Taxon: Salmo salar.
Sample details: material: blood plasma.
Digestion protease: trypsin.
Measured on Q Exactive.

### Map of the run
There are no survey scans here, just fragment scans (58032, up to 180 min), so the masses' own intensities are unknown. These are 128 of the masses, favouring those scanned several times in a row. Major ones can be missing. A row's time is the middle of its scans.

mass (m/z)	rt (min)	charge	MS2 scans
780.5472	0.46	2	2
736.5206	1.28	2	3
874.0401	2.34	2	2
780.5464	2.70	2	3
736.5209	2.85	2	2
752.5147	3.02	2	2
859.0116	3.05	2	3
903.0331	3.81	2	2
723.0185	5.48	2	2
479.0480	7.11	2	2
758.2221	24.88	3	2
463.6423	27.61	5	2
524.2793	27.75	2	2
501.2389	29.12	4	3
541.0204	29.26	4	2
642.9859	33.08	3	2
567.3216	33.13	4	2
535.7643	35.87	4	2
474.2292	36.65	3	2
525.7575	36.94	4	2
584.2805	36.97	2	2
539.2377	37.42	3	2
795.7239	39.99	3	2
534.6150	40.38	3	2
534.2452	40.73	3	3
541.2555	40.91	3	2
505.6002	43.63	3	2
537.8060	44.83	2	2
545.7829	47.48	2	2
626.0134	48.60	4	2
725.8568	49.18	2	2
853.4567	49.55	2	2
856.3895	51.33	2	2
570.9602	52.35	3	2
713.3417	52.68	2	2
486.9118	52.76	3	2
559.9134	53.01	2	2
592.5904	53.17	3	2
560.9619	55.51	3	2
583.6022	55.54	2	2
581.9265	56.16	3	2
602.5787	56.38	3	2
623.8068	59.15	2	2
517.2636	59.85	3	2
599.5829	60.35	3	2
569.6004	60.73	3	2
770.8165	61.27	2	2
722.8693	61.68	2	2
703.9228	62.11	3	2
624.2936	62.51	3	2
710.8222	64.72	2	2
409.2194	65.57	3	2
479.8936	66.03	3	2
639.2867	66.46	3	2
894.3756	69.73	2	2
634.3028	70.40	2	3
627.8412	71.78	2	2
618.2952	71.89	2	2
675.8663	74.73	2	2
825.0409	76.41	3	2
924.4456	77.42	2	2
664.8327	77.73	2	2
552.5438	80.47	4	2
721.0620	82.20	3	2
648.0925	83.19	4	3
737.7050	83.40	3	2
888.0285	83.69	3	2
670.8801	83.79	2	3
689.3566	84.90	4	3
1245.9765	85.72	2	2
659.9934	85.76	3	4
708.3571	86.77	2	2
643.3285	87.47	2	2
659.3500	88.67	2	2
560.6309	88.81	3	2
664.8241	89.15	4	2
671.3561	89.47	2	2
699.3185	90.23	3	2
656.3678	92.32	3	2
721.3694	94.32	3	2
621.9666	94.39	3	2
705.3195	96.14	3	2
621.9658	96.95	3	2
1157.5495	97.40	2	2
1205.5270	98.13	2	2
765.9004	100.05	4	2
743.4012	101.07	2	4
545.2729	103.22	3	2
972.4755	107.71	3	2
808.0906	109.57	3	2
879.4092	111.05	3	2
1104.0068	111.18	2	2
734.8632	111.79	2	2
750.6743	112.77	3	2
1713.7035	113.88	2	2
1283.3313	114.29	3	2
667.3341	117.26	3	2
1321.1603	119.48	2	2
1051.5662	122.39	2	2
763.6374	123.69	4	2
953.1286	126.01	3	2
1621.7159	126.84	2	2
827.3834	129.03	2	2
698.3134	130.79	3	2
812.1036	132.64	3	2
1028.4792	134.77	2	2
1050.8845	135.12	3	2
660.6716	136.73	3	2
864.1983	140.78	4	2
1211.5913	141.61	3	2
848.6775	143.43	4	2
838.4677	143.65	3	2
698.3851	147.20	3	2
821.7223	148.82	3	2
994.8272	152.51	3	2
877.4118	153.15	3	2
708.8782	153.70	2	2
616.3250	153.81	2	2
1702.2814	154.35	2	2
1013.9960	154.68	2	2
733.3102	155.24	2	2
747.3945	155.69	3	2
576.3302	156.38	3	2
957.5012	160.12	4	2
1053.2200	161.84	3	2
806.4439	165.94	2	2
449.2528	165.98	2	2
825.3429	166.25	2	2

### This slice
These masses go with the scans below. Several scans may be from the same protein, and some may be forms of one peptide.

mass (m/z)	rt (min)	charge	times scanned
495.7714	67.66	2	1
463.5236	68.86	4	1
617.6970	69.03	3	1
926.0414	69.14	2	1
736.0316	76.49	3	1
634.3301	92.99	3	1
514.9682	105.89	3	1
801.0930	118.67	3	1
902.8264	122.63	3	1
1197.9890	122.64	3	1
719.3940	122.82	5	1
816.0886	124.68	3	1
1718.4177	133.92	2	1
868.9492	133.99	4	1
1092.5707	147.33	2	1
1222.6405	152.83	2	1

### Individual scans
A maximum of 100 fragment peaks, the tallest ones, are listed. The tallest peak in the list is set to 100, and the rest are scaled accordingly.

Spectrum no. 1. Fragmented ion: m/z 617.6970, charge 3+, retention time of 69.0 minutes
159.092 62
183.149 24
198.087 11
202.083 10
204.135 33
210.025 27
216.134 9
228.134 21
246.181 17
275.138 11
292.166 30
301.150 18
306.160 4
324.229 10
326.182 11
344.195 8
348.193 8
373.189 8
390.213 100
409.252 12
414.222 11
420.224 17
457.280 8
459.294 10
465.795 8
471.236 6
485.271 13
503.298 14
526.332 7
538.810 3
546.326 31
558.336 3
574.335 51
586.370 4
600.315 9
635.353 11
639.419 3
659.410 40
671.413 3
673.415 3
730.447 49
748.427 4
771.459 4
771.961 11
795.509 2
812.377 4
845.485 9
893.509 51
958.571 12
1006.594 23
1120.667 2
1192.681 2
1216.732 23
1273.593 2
Putative peptide: YKQSKPILYALSNVVK
Certainty: 0.99
Also possible: none found
Identified fragments: y2 246.18; y4 459.29; y5 546.33; y6 659.41; y7 730.45; y8 893.51; y9 1006.59; y11 1216.73; b2 292.17; b3 420.22; b5 635.35; b7 845.49; b8 958.57; b10 1192.68; y14-H2O²⁺ 771.46; b2-NH3 275.14; int SNV 301.15; int PIL 324.23; int KQS-H2O 326.18; int KQS 344.20; int LYA 348.19; int PILYAL 671.41

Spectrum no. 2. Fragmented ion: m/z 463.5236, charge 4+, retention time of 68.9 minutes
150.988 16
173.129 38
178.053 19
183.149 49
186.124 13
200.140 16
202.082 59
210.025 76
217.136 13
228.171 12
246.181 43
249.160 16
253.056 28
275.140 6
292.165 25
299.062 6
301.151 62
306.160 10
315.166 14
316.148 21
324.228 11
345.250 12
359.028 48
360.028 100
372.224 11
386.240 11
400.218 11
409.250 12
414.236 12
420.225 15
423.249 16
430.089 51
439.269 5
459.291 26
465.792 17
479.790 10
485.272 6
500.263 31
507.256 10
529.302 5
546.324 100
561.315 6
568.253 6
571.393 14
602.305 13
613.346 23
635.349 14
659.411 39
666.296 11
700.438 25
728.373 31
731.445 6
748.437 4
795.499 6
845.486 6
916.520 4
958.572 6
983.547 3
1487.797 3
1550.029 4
Same neutral mass as scan 1, in a different charge state and at about the same time. Recurring here: scan 1's b3, b5, b7, b8, y2, y4, y5 and y6.
Putative peptide: YKQSKPILYALSNVVK
Certainty: 0.99
Also possible: none found
Identified fragments: y2 246.18; y3 345.25; y3²⁺ 173.13; y4 459.29; y5 546.32; y6 659.41; b2 292.17; b3 420.23; b4 507.26; b5 635.35; b7 845.49; b7²⁺ 423.25; b8 958.57; b8²⁺ 479.79; b9²⁺ 561.32; y2-H2O 228.17; y5-NH3 529.30; b2-NH3 275.14; b7-H2O²⁺ 414.24; int SNV 301.15; int LSN 315.17; int PIL 324.23; int SNVV 400.22

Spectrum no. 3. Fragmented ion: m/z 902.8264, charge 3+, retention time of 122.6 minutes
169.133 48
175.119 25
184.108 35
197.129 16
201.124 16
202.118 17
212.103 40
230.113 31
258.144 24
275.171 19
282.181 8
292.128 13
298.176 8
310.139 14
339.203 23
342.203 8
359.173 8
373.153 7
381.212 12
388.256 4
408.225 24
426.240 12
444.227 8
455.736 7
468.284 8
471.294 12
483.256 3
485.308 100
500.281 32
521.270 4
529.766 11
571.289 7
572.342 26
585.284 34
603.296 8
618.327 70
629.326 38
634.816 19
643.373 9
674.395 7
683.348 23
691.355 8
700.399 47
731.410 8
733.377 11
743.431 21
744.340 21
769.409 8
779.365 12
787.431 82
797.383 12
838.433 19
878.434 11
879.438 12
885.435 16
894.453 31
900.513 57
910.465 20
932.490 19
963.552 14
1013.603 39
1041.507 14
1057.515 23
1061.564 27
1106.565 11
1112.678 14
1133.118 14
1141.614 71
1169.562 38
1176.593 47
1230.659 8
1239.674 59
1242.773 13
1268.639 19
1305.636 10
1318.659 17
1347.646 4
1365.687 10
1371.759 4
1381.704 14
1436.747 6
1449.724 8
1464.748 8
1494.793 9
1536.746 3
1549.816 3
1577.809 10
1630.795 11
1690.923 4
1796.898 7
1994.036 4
Putative peptide: QTPVPEEGREVLMQVILSGASPLQK
Certainty: 0.45
Also possible: QTPVPEEGREVLMQVLLSGASPLQK (confidence 0.45)
Leucine and isoleucine cannot be told apart here.
Identified fragments, taking the likeliest candidate: y2 275.17; y3 388.26; y4 485.31; y5 572.34; y6 643.37; y7 700.40; y8 787.43; y9 900.51; y10 1013.60; y11 1112.68; y13 1371.76; y18²⁺ 963.55; b2 230.11; b4 426.24; y2-NH3 258.14; y4-NH3 468.28; y8-H2O 769.41; y23-NH3²⁺ 1230.66; b2-H2O 212.10; b3-NH3 310.14; b4-H2O 408.23; b11-NH3²⁺ 603.30; b12-NH3 1318.66; b13-NH3 1449.72; b15-H2O²⁺ 838.43; a2 202.12; int TPV 298.18; int PLQ 339.20; int EVL 342.20; int MQV 359.17

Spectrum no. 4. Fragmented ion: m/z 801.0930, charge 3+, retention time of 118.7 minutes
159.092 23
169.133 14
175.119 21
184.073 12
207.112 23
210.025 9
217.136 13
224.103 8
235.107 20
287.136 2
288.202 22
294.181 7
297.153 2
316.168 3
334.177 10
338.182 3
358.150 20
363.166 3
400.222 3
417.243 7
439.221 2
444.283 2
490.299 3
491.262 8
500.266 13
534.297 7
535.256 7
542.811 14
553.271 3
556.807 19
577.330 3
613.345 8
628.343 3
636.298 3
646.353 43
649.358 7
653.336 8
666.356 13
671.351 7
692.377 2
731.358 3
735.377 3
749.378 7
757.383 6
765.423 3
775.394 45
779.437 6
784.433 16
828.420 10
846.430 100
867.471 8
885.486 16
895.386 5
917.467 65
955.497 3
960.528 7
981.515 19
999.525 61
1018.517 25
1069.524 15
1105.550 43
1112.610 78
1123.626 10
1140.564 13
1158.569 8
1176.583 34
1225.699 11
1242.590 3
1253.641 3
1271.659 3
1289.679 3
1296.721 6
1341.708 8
Putative peptide: SFVISHLTNILASTAAETQELR
Certainty: 0.99
Also possible: none found
Identified fragments: y1 175.12; y2 288.20; y3 417.24; y5 646.35; y6 775.39; y7 846.43; y8 917.47; y9 1018.52; y10 1105.55; y10²⁺ 553.27; y11 1176.58; y12 1289.68; b2 235.11; b3 334.18; b5 534.30; b6 671.35; b7 784.43; b8 885.49; b9 999.53; b9²⁺ 500.27; b10 1112.61; b10²⁺ 556.81; b11 1225.70; b11²⁺ 613.35; b12 1296.72; b13²⁺ 692.38; y3-NH3 400.22; y5-H2O 628.34; y6-H2O 757.38; y7-H2O 828.42; y11-H2O 1158.57; y12-H2O 1271.66; b3-H2O 316.17; b6-H2O 653.34; b8-H2O 867.47; b9-H2O 981.52; b9-H2O²⁺ 491.26; a2 207.11; int ISH 338.18

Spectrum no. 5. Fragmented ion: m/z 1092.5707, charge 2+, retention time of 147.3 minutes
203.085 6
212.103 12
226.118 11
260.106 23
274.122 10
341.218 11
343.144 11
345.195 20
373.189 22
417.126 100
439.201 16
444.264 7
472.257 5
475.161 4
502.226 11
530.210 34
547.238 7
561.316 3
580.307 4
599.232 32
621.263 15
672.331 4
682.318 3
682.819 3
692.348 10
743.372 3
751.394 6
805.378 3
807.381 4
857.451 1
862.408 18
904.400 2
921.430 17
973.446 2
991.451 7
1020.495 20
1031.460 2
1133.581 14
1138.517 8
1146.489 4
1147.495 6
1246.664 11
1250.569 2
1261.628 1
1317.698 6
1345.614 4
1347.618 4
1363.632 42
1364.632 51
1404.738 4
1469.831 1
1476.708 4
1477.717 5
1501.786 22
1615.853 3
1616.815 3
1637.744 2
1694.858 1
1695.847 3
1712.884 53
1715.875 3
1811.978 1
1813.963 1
Putative peptide: AMGLVPNPSALLVNDMLAMAR
Certainty: 0.99
Also possible: none found
Identified fragments: y5 561.32; y6 692.35; y7 807.38; y8 921.43; y9 1020.50; y10 1133.58; y11 1246.66; y12 1317.70; y13 1404.74; y14 1501.79; y14²⁺ 751.39; y15 1615.85; y16 1712.88; b2 203.09; b3 260.11; b4 373.19; b5 472.26; y8-NH3 904.40; y16-H2O 1694.86; y16-NH3 1695.85; a4 345.20; a5 444.26; int AMA 274.12; int PNPSAL 580.31

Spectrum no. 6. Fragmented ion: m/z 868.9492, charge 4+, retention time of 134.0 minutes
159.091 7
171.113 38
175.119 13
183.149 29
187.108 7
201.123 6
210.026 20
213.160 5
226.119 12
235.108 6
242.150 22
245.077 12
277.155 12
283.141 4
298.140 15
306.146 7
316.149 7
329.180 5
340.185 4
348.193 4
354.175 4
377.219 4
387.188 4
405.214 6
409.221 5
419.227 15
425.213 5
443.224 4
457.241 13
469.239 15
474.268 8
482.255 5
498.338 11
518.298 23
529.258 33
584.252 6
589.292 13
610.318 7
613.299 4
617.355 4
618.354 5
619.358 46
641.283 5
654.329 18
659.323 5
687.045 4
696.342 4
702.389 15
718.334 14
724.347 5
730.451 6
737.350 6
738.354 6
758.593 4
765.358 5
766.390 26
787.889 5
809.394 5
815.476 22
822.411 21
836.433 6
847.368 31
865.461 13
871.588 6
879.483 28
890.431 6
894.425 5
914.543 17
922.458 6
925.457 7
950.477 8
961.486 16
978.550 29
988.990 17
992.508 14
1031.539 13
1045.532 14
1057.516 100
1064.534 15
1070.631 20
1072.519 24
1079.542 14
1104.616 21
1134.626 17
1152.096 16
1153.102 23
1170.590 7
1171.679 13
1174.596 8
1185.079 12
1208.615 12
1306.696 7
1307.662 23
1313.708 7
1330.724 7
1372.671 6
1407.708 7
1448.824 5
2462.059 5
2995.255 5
Putative peptide: VAAYLVLMKDPQPAELAQLAAALPIEEDQQAK and a calcium ion in place of two protons (+37.947 Da), position not fixed by the fragments
Certainty: 0.90
Also possible: none found
Identified fragments: y4 474.27; y5 589.29; y6 718.33; y7 847.37; y9 1057.52; y9²⁺ 529.26; y10 1170.59; y20²⁺ 1072.52; y22²⁺ 1185.08; b2 171.11; b3 242.15; b4 405.21; b5 518.30; b6 617.36; b7 730.45; b10 1104.62; b18²⁺ 988.99; b19²⁺ 1045.53; b22²⁺ 1152.10; b23²⁺ 1208.62; b25²⁺ 1313.71; y2-NH3 201.12; y3-NH3 329.18; y4-NH3 457.24; a4 377.22; int AAY 306.15; int PIE 340.19; int AYL 348.19; int AAYL 419.23; int KDPQ 469.24; int PIEED 584.25

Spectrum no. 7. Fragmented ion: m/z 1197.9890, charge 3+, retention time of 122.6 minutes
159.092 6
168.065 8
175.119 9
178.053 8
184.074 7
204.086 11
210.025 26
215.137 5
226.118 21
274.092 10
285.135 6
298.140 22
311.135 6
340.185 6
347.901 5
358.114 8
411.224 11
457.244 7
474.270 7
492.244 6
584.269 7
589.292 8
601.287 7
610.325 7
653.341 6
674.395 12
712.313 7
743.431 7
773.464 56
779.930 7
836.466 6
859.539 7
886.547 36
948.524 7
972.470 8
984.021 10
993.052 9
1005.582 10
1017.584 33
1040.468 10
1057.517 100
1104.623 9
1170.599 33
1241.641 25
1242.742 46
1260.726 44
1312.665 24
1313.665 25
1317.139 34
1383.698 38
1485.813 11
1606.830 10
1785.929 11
Putative peptide: RVAAYLVLMKDPQPAELAQLAAALPIEEDQQAK as its M+1 isotope
Certainty: 0.90
Also possible: none found
Identified fragments: y4 474.27; y5 589.29; y9 1057.52; y10 1170.60; y11 1241.64; y12 1312.67; y13 1383.70; b6 674.40; b7 773.46; b8 886.55; b9 1017.58; b11 1260.73; b13 1485.81; b17²⁺ 948.52; b20²⁺ 1104.62; y4-NH3 457.24; y15-H2O 1606.83; int PQ 226.12; int PAE 298.14; int PIE 340.19; int PAEL 411.22; int PIEEDQ 712.31; y12 M+1 1313.67

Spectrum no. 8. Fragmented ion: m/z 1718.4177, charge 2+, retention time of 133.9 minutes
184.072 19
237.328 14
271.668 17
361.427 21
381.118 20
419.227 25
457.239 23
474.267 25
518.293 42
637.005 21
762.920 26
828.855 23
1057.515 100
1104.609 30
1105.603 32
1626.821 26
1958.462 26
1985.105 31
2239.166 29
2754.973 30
Putative peptide: VAAYLVLMKDPQPAELAQLAAALPIEEDQQAK as its M+1 isotope
Certainty: 0.60
Also possible: none found
Identified fragments: y4 474.27; y9 1057.52; b5 518.29; b10 1104.61; y4-NH3 457.24; int AAYL 419.23; b10 M+1 1105.60

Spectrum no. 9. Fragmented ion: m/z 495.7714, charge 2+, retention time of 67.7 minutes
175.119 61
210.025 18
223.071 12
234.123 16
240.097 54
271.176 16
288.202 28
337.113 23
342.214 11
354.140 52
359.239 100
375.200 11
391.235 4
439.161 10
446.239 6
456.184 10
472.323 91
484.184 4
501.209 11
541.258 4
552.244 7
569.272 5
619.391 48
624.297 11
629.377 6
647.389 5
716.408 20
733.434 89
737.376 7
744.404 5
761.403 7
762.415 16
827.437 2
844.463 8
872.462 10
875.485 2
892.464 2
Putative peptide: EQNFLALR
Certainty: 0.99
Also possible: none found
Identified fragments: y1 175.12; y2 288.20; y3 359.24; y4 472.32; y5 619.39; y6 733.43; y2-NH3 271.18; y3-NH3 342.21; y6-NH3 716.41; y7-NH3 844.46; b2-H2O 240.10; b3-H2O 354.14; b4-H2O 501.21; int NFL 375.20; int NFLA 446.24

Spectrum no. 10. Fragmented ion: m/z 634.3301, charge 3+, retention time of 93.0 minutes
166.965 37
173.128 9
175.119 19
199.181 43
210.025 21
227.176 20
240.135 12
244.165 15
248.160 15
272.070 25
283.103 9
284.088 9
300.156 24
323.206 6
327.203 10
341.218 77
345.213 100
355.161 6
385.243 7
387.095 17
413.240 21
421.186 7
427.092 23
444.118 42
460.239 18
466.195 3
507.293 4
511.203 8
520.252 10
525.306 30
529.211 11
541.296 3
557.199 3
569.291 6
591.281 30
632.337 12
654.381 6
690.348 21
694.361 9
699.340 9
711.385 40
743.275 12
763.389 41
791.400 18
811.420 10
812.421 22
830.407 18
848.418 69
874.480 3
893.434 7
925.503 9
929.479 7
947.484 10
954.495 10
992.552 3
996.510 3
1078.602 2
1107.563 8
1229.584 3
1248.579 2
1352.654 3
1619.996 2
Putative peptide: ILDALQGNEVGTVMDPTK
Certainty: 0.99
Also possible: none found
Identified fragments: y2 248.16; y3 345.21; y4 460.24; y5 591.28; y6 690.35; y7 791.40; y8 848.42; y9 947.48; b2 227.18; b4 413.24; b6 654.38; b9 954.50; y3-H2O 327.20; y8-H2O 830.41; y9-H2O 929.48; y12-H2O 1229.58; a2 199.18; a4 385.24; int LDA 300.16

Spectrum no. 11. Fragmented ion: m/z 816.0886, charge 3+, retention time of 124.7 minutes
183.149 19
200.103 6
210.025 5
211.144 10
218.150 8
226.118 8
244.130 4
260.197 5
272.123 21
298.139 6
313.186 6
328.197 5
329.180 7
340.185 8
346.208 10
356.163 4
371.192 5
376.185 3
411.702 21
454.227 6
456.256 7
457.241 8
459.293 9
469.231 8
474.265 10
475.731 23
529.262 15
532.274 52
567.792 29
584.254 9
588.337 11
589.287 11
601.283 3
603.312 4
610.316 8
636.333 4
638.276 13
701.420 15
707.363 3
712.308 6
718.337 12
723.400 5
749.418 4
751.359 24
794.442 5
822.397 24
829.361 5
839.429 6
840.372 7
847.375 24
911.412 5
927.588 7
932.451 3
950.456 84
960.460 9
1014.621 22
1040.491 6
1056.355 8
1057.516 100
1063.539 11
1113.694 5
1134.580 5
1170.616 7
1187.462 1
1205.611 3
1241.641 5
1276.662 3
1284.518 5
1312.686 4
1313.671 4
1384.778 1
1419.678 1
Against scan 6, this peptide measures about 1026.52 Da lighter. Recurring here: that scan's y4, y5, y6, y7, y9 and y9²⁺.
Putative peptide: DPQPAELAQLAAALPIEEDQQAK
Certainty: 0.95
Also possible: PDQPAELAQLAAALPIEEDQQAK (confidence 0.05)
Two adjacent residues could be the other way round.
Identified fragments, taking the likeliest candidate: y2 218.15; y3 346.21; y4 474.27; y5 589.29; y6 718.34; y7 847.38; y8 960.46; y9 1057.52; y9²⁺ 529.26; y11 1241.64; y12 1312.69; b6 638.28; b7 751.36; b8 822.40; b9 950.46; b10 1063.54; b11 1134.58; b12 1205.61; b13 1276.66; y3-H2O 328.20; y3-NH3 329.18; y4-H2O 456.26; y4-NH3 457.24; y7-H2O 829.36; y9-NH3 1040.49; y16-H2O²⁺ 839.43; b9-H2O 932.45; int LP-CO 183.15; int AQ 200.10; int LP 211.14; int PQ 226.12; int PAE 298.14; int LAQ 313.19; int PIE 340.19; int PIEE 469.23; int PIEED 584.25; int PAELAQ 610.32; int PQPAEL 636.33; int PIEEDQ 712.31

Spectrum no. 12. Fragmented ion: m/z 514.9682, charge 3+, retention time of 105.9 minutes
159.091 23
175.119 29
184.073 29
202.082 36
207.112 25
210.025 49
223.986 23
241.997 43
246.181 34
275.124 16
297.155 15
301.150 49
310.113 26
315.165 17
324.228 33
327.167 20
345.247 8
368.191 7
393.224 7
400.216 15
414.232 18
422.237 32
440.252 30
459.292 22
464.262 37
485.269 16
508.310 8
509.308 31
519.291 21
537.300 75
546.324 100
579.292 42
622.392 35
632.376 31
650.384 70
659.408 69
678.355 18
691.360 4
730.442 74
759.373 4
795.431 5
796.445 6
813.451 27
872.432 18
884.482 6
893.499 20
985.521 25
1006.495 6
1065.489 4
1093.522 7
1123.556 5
Against scan 2, this peptide measures about 308.18 Da lighter. The peaks in common include that scan's y2, y3, y4, y5 and y6. Moved by the same mass: that scan's b5 to 327.17 (b3 here), b7 to 537.30 (b5 here), b8 to 650.38 (b6 here).
Putative peptide: [Gln->pyro-Glu]-QSKPILYALSNVVK
Certainty: 0.99
Also possible: none found
Identified fragments: y2 246.18; y3 345.25; y4 459.29; y5 546.32; y6 659.41; y7 730.44; y8 893.50; b3 327.17; b5 537.30; b6 650.38; b7 813.45; b8 884.48; b5-H2O 519.29; b6-H2O 632.38; b7-H2O 795.43; a5 509.31; a6 622.39; int SN-H2O 184.07; int SN 202.08; int LSN-H2O 297.16; int SNV 301.15; int LSN 315.17; int PIL 324.23; int SNVV 400.22; int LSNV 414.23

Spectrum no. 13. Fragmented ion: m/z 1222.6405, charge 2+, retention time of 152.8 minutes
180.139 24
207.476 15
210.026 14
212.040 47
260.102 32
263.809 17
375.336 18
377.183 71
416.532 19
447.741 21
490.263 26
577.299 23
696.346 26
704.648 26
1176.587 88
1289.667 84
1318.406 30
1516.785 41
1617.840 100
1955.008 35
Putative peptide: [Carbamyl]-SFVISHLTNILASTAAETQELR
Certainty: 0.40
Also possible: none found
Identified fragments: y11 1176.59; y12 1289.67; y14 1516.79; y15 1617.84; y18 1955.01; b3 377.18; b4 490.26; b5 577.30; b2-H2O 260.10; b6-H2O 696.35

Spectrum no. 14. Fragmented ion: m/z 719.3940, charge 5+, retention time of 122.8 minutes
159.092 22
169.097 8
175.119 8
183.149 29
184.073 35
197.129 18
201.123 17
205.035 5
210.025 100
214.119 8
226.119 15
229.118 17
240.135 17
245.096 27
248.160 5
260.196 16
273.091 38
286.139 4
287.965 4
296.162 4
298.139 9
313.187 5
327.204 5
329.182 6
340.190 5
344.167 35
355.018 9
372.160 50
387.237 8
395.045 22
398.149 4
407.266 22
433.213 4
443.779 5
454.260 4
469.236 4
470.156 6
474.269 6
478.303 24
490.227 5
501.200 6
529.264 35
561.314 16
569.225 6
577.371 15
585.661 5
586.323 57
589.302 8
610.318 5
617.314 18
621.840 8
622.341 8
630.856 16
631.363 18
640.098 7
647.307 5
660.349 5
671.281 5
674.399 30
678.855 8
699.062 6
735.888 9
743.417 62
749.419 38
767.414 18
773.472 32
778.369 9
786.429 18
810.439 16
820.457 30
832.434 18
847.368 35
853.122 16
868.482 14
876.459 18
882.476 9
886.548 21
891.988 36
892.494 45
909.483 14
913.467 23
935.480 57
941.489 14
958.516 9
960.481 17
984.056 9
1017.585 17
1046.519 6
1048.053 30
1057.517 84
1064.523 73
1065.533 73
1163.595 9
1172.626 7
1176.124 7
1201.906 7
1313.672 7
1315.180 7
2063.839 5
Putative peptide: RVAAYLVLMKDPQPAELAQLAAALPIEEDQQAK as its M+2 isotope
Certainty: 0.90
Also possible: none found
Identified fragments: y4 474.27; y5 589.30; y7 847.37; y8 960.48; y9 1057.52; y9²⁺ 529.26; b5 561.31; b6 674.40; b7 773.47; b7²⁺ 387.24; b8 886.55; b8²⁺ 443.78; b9 1017.59; b11²⁺ 630.86; b13²⁺ 743.42; b16²⁺ 891.99; b18²⁺ 984.06; b19²⁺ 1048.05; b19³⁺ 699.06; y2-NH3 201.12; y3-NH3 329.18; b11-NH3²⁺ 622.34; int AAA 214.12; int PAE 298.14; int LAQ 313.19; int LAAA 327.20; int PIE 340.19; int PAELAQ 610.32; b11²⁺ M+1 631.36; b16²⁺ M+1 892.49

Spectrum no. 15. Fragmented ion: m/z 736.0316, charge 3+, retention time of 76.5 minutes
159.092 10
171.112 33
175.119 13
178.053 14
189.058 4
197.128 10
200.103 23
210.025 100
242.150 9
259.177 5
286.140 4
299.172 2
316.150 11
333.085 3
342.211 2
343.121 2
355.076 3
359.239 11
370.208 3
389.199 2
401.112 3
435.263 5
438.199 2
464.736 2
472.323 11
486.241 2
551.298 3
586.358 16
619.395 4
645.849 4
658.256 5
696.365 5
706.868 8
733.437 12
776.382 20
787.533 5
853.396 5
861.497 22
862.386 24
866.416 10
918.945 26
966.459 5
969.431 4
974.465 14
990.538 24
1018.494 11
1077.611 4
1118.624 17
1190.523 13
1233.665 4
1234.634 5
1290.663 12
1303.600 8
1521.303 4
Against scan 9, the neutral mass is about 1215.54 Da heavier. Recurring here: scan 9's y1, y3, y4, y5 and y6.
Putative peptide: AVAQLGDC[Carbamidomethyl]TGDKEQNFLALR
Certainty: 0.99
Also possible: none found
Identified fragments: y1 175.12; y3 359.24; y4 472.32; y5 619.40; y6 733.44; y7 861.50; y8 990.54; y9 1118.62; y10 1233.67; y11 1290.66; y11²⁺ 645.85; y12²⁺ 696.37; y13²⁺ 776.38; y16²⁺ 918.95; y18²⁺ 1018.49; b2 171.11; b3 242.15; b4 370.21; y3-NH3 342.21; y9-NH3²⁺ 551.30; y15-H2O²⁺ 853.40; y17-NH3²⁺ 974.47; int AQ 200.10; int LGD 286.14; int VAQ 299.17; int GDC[Carbamidomethyl] 333.09

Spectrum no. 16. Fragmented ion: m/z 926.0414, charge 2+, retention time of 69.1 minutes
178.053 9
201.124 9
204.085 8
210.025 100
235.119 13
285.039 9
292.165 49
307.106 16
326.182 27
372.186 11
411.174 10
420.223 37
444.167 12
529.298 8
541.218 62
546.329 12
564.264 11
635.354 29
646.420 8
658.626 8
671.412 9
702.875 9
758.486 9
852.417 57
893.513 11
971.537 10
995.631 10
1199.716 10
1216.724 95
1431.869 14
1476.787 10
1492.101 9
Same neutral mass as scan 1, in a different charge state and at about the same time. Shared peaks include that scan's b2, b3, b5, y5, y8 and y11.
Putative peptide: YKQSKPILYALSNVVK
Certainty: 0.90
Also possible: none found
Identified fragments: y5 546.33; y8 893.51; y11 1216.72; y13 1431.87; b2 292.17; b3 420.22; b5 635.35; y5-NH3 529.30; y11-NH3 1199.72; int PILYAL 671.41

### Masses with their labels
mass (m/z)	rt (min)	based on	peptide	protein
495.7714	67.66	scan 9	EQNFLALR	apobb.1
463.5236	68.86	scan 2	YKQSKPILYALSNVVK	apobb.1
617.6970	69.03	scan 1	YKQSKPILYALSNVVK	apobb.1
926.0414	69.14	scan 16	YKQSKPILYALSNVVK	apobb.1
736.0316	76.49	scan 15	AVAQLGDC[Carbamidomethyl]TGDKEQNFLALR	apobb.1
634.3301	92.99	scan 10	ILDALQGNEVGTVMDPTK	apobb.1
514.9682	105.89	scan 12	[Gln->pyro-Glu]-QSKPILYALSNVVK	apobb.1
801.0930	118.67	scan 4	SFVISHLTNILASTAAETQELR	apobb.1
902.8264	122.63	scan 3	QTPVPEEGREVLMQVILSGASPLQK (I or L uncertain)	apobb.1
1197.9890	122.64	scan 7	RVAAYLVLMKDPQPAELAQLAAALPIEEDQQAK as its M+1 isotope	apobb.1
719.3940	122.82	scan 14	RVAAYLVLMKDPQPAELAQLAAALPIEEDQQAK as its M+2 isotope	apobb.1
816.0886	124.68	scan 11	DPQPAELAQLAAALPIEEDQQAK	apobb.1
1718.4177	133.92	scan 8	VAAYLVLMKDPQPAELAQLAAALPIEEDQQAK as its M+1 isotope (uncertain)	apobb.1, if the peptide is right
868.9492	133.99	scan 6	VAAYLVLMKDPQPAELAQLAAALPIEEDQQAK and a calcium ion in place of two protons (+37.947 Da), position not fixed by the fragments	apobb.1
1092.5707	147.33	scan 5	AMGLVPNPSALLVNDMLAMAR	apobb.1
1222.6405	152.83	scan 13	[Carbamyl]-SFVISHLTNILASTAAETQELR (only a guess)	apobb.1, if the peptide is right

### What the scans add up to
- Scans 1, 2, 3, 4, 5, 6, 7, 9, 10, 11, 12, 14, 15 and 16: 11 peptides of Apolipoprotein B-100 isoform X1 (apobb.1, A0A1S3M8X5). These scans cover residues 400-436, 456-475, 518-597 and 600-617 of its 3630 residues. Scans 8 and 13 may belong here too.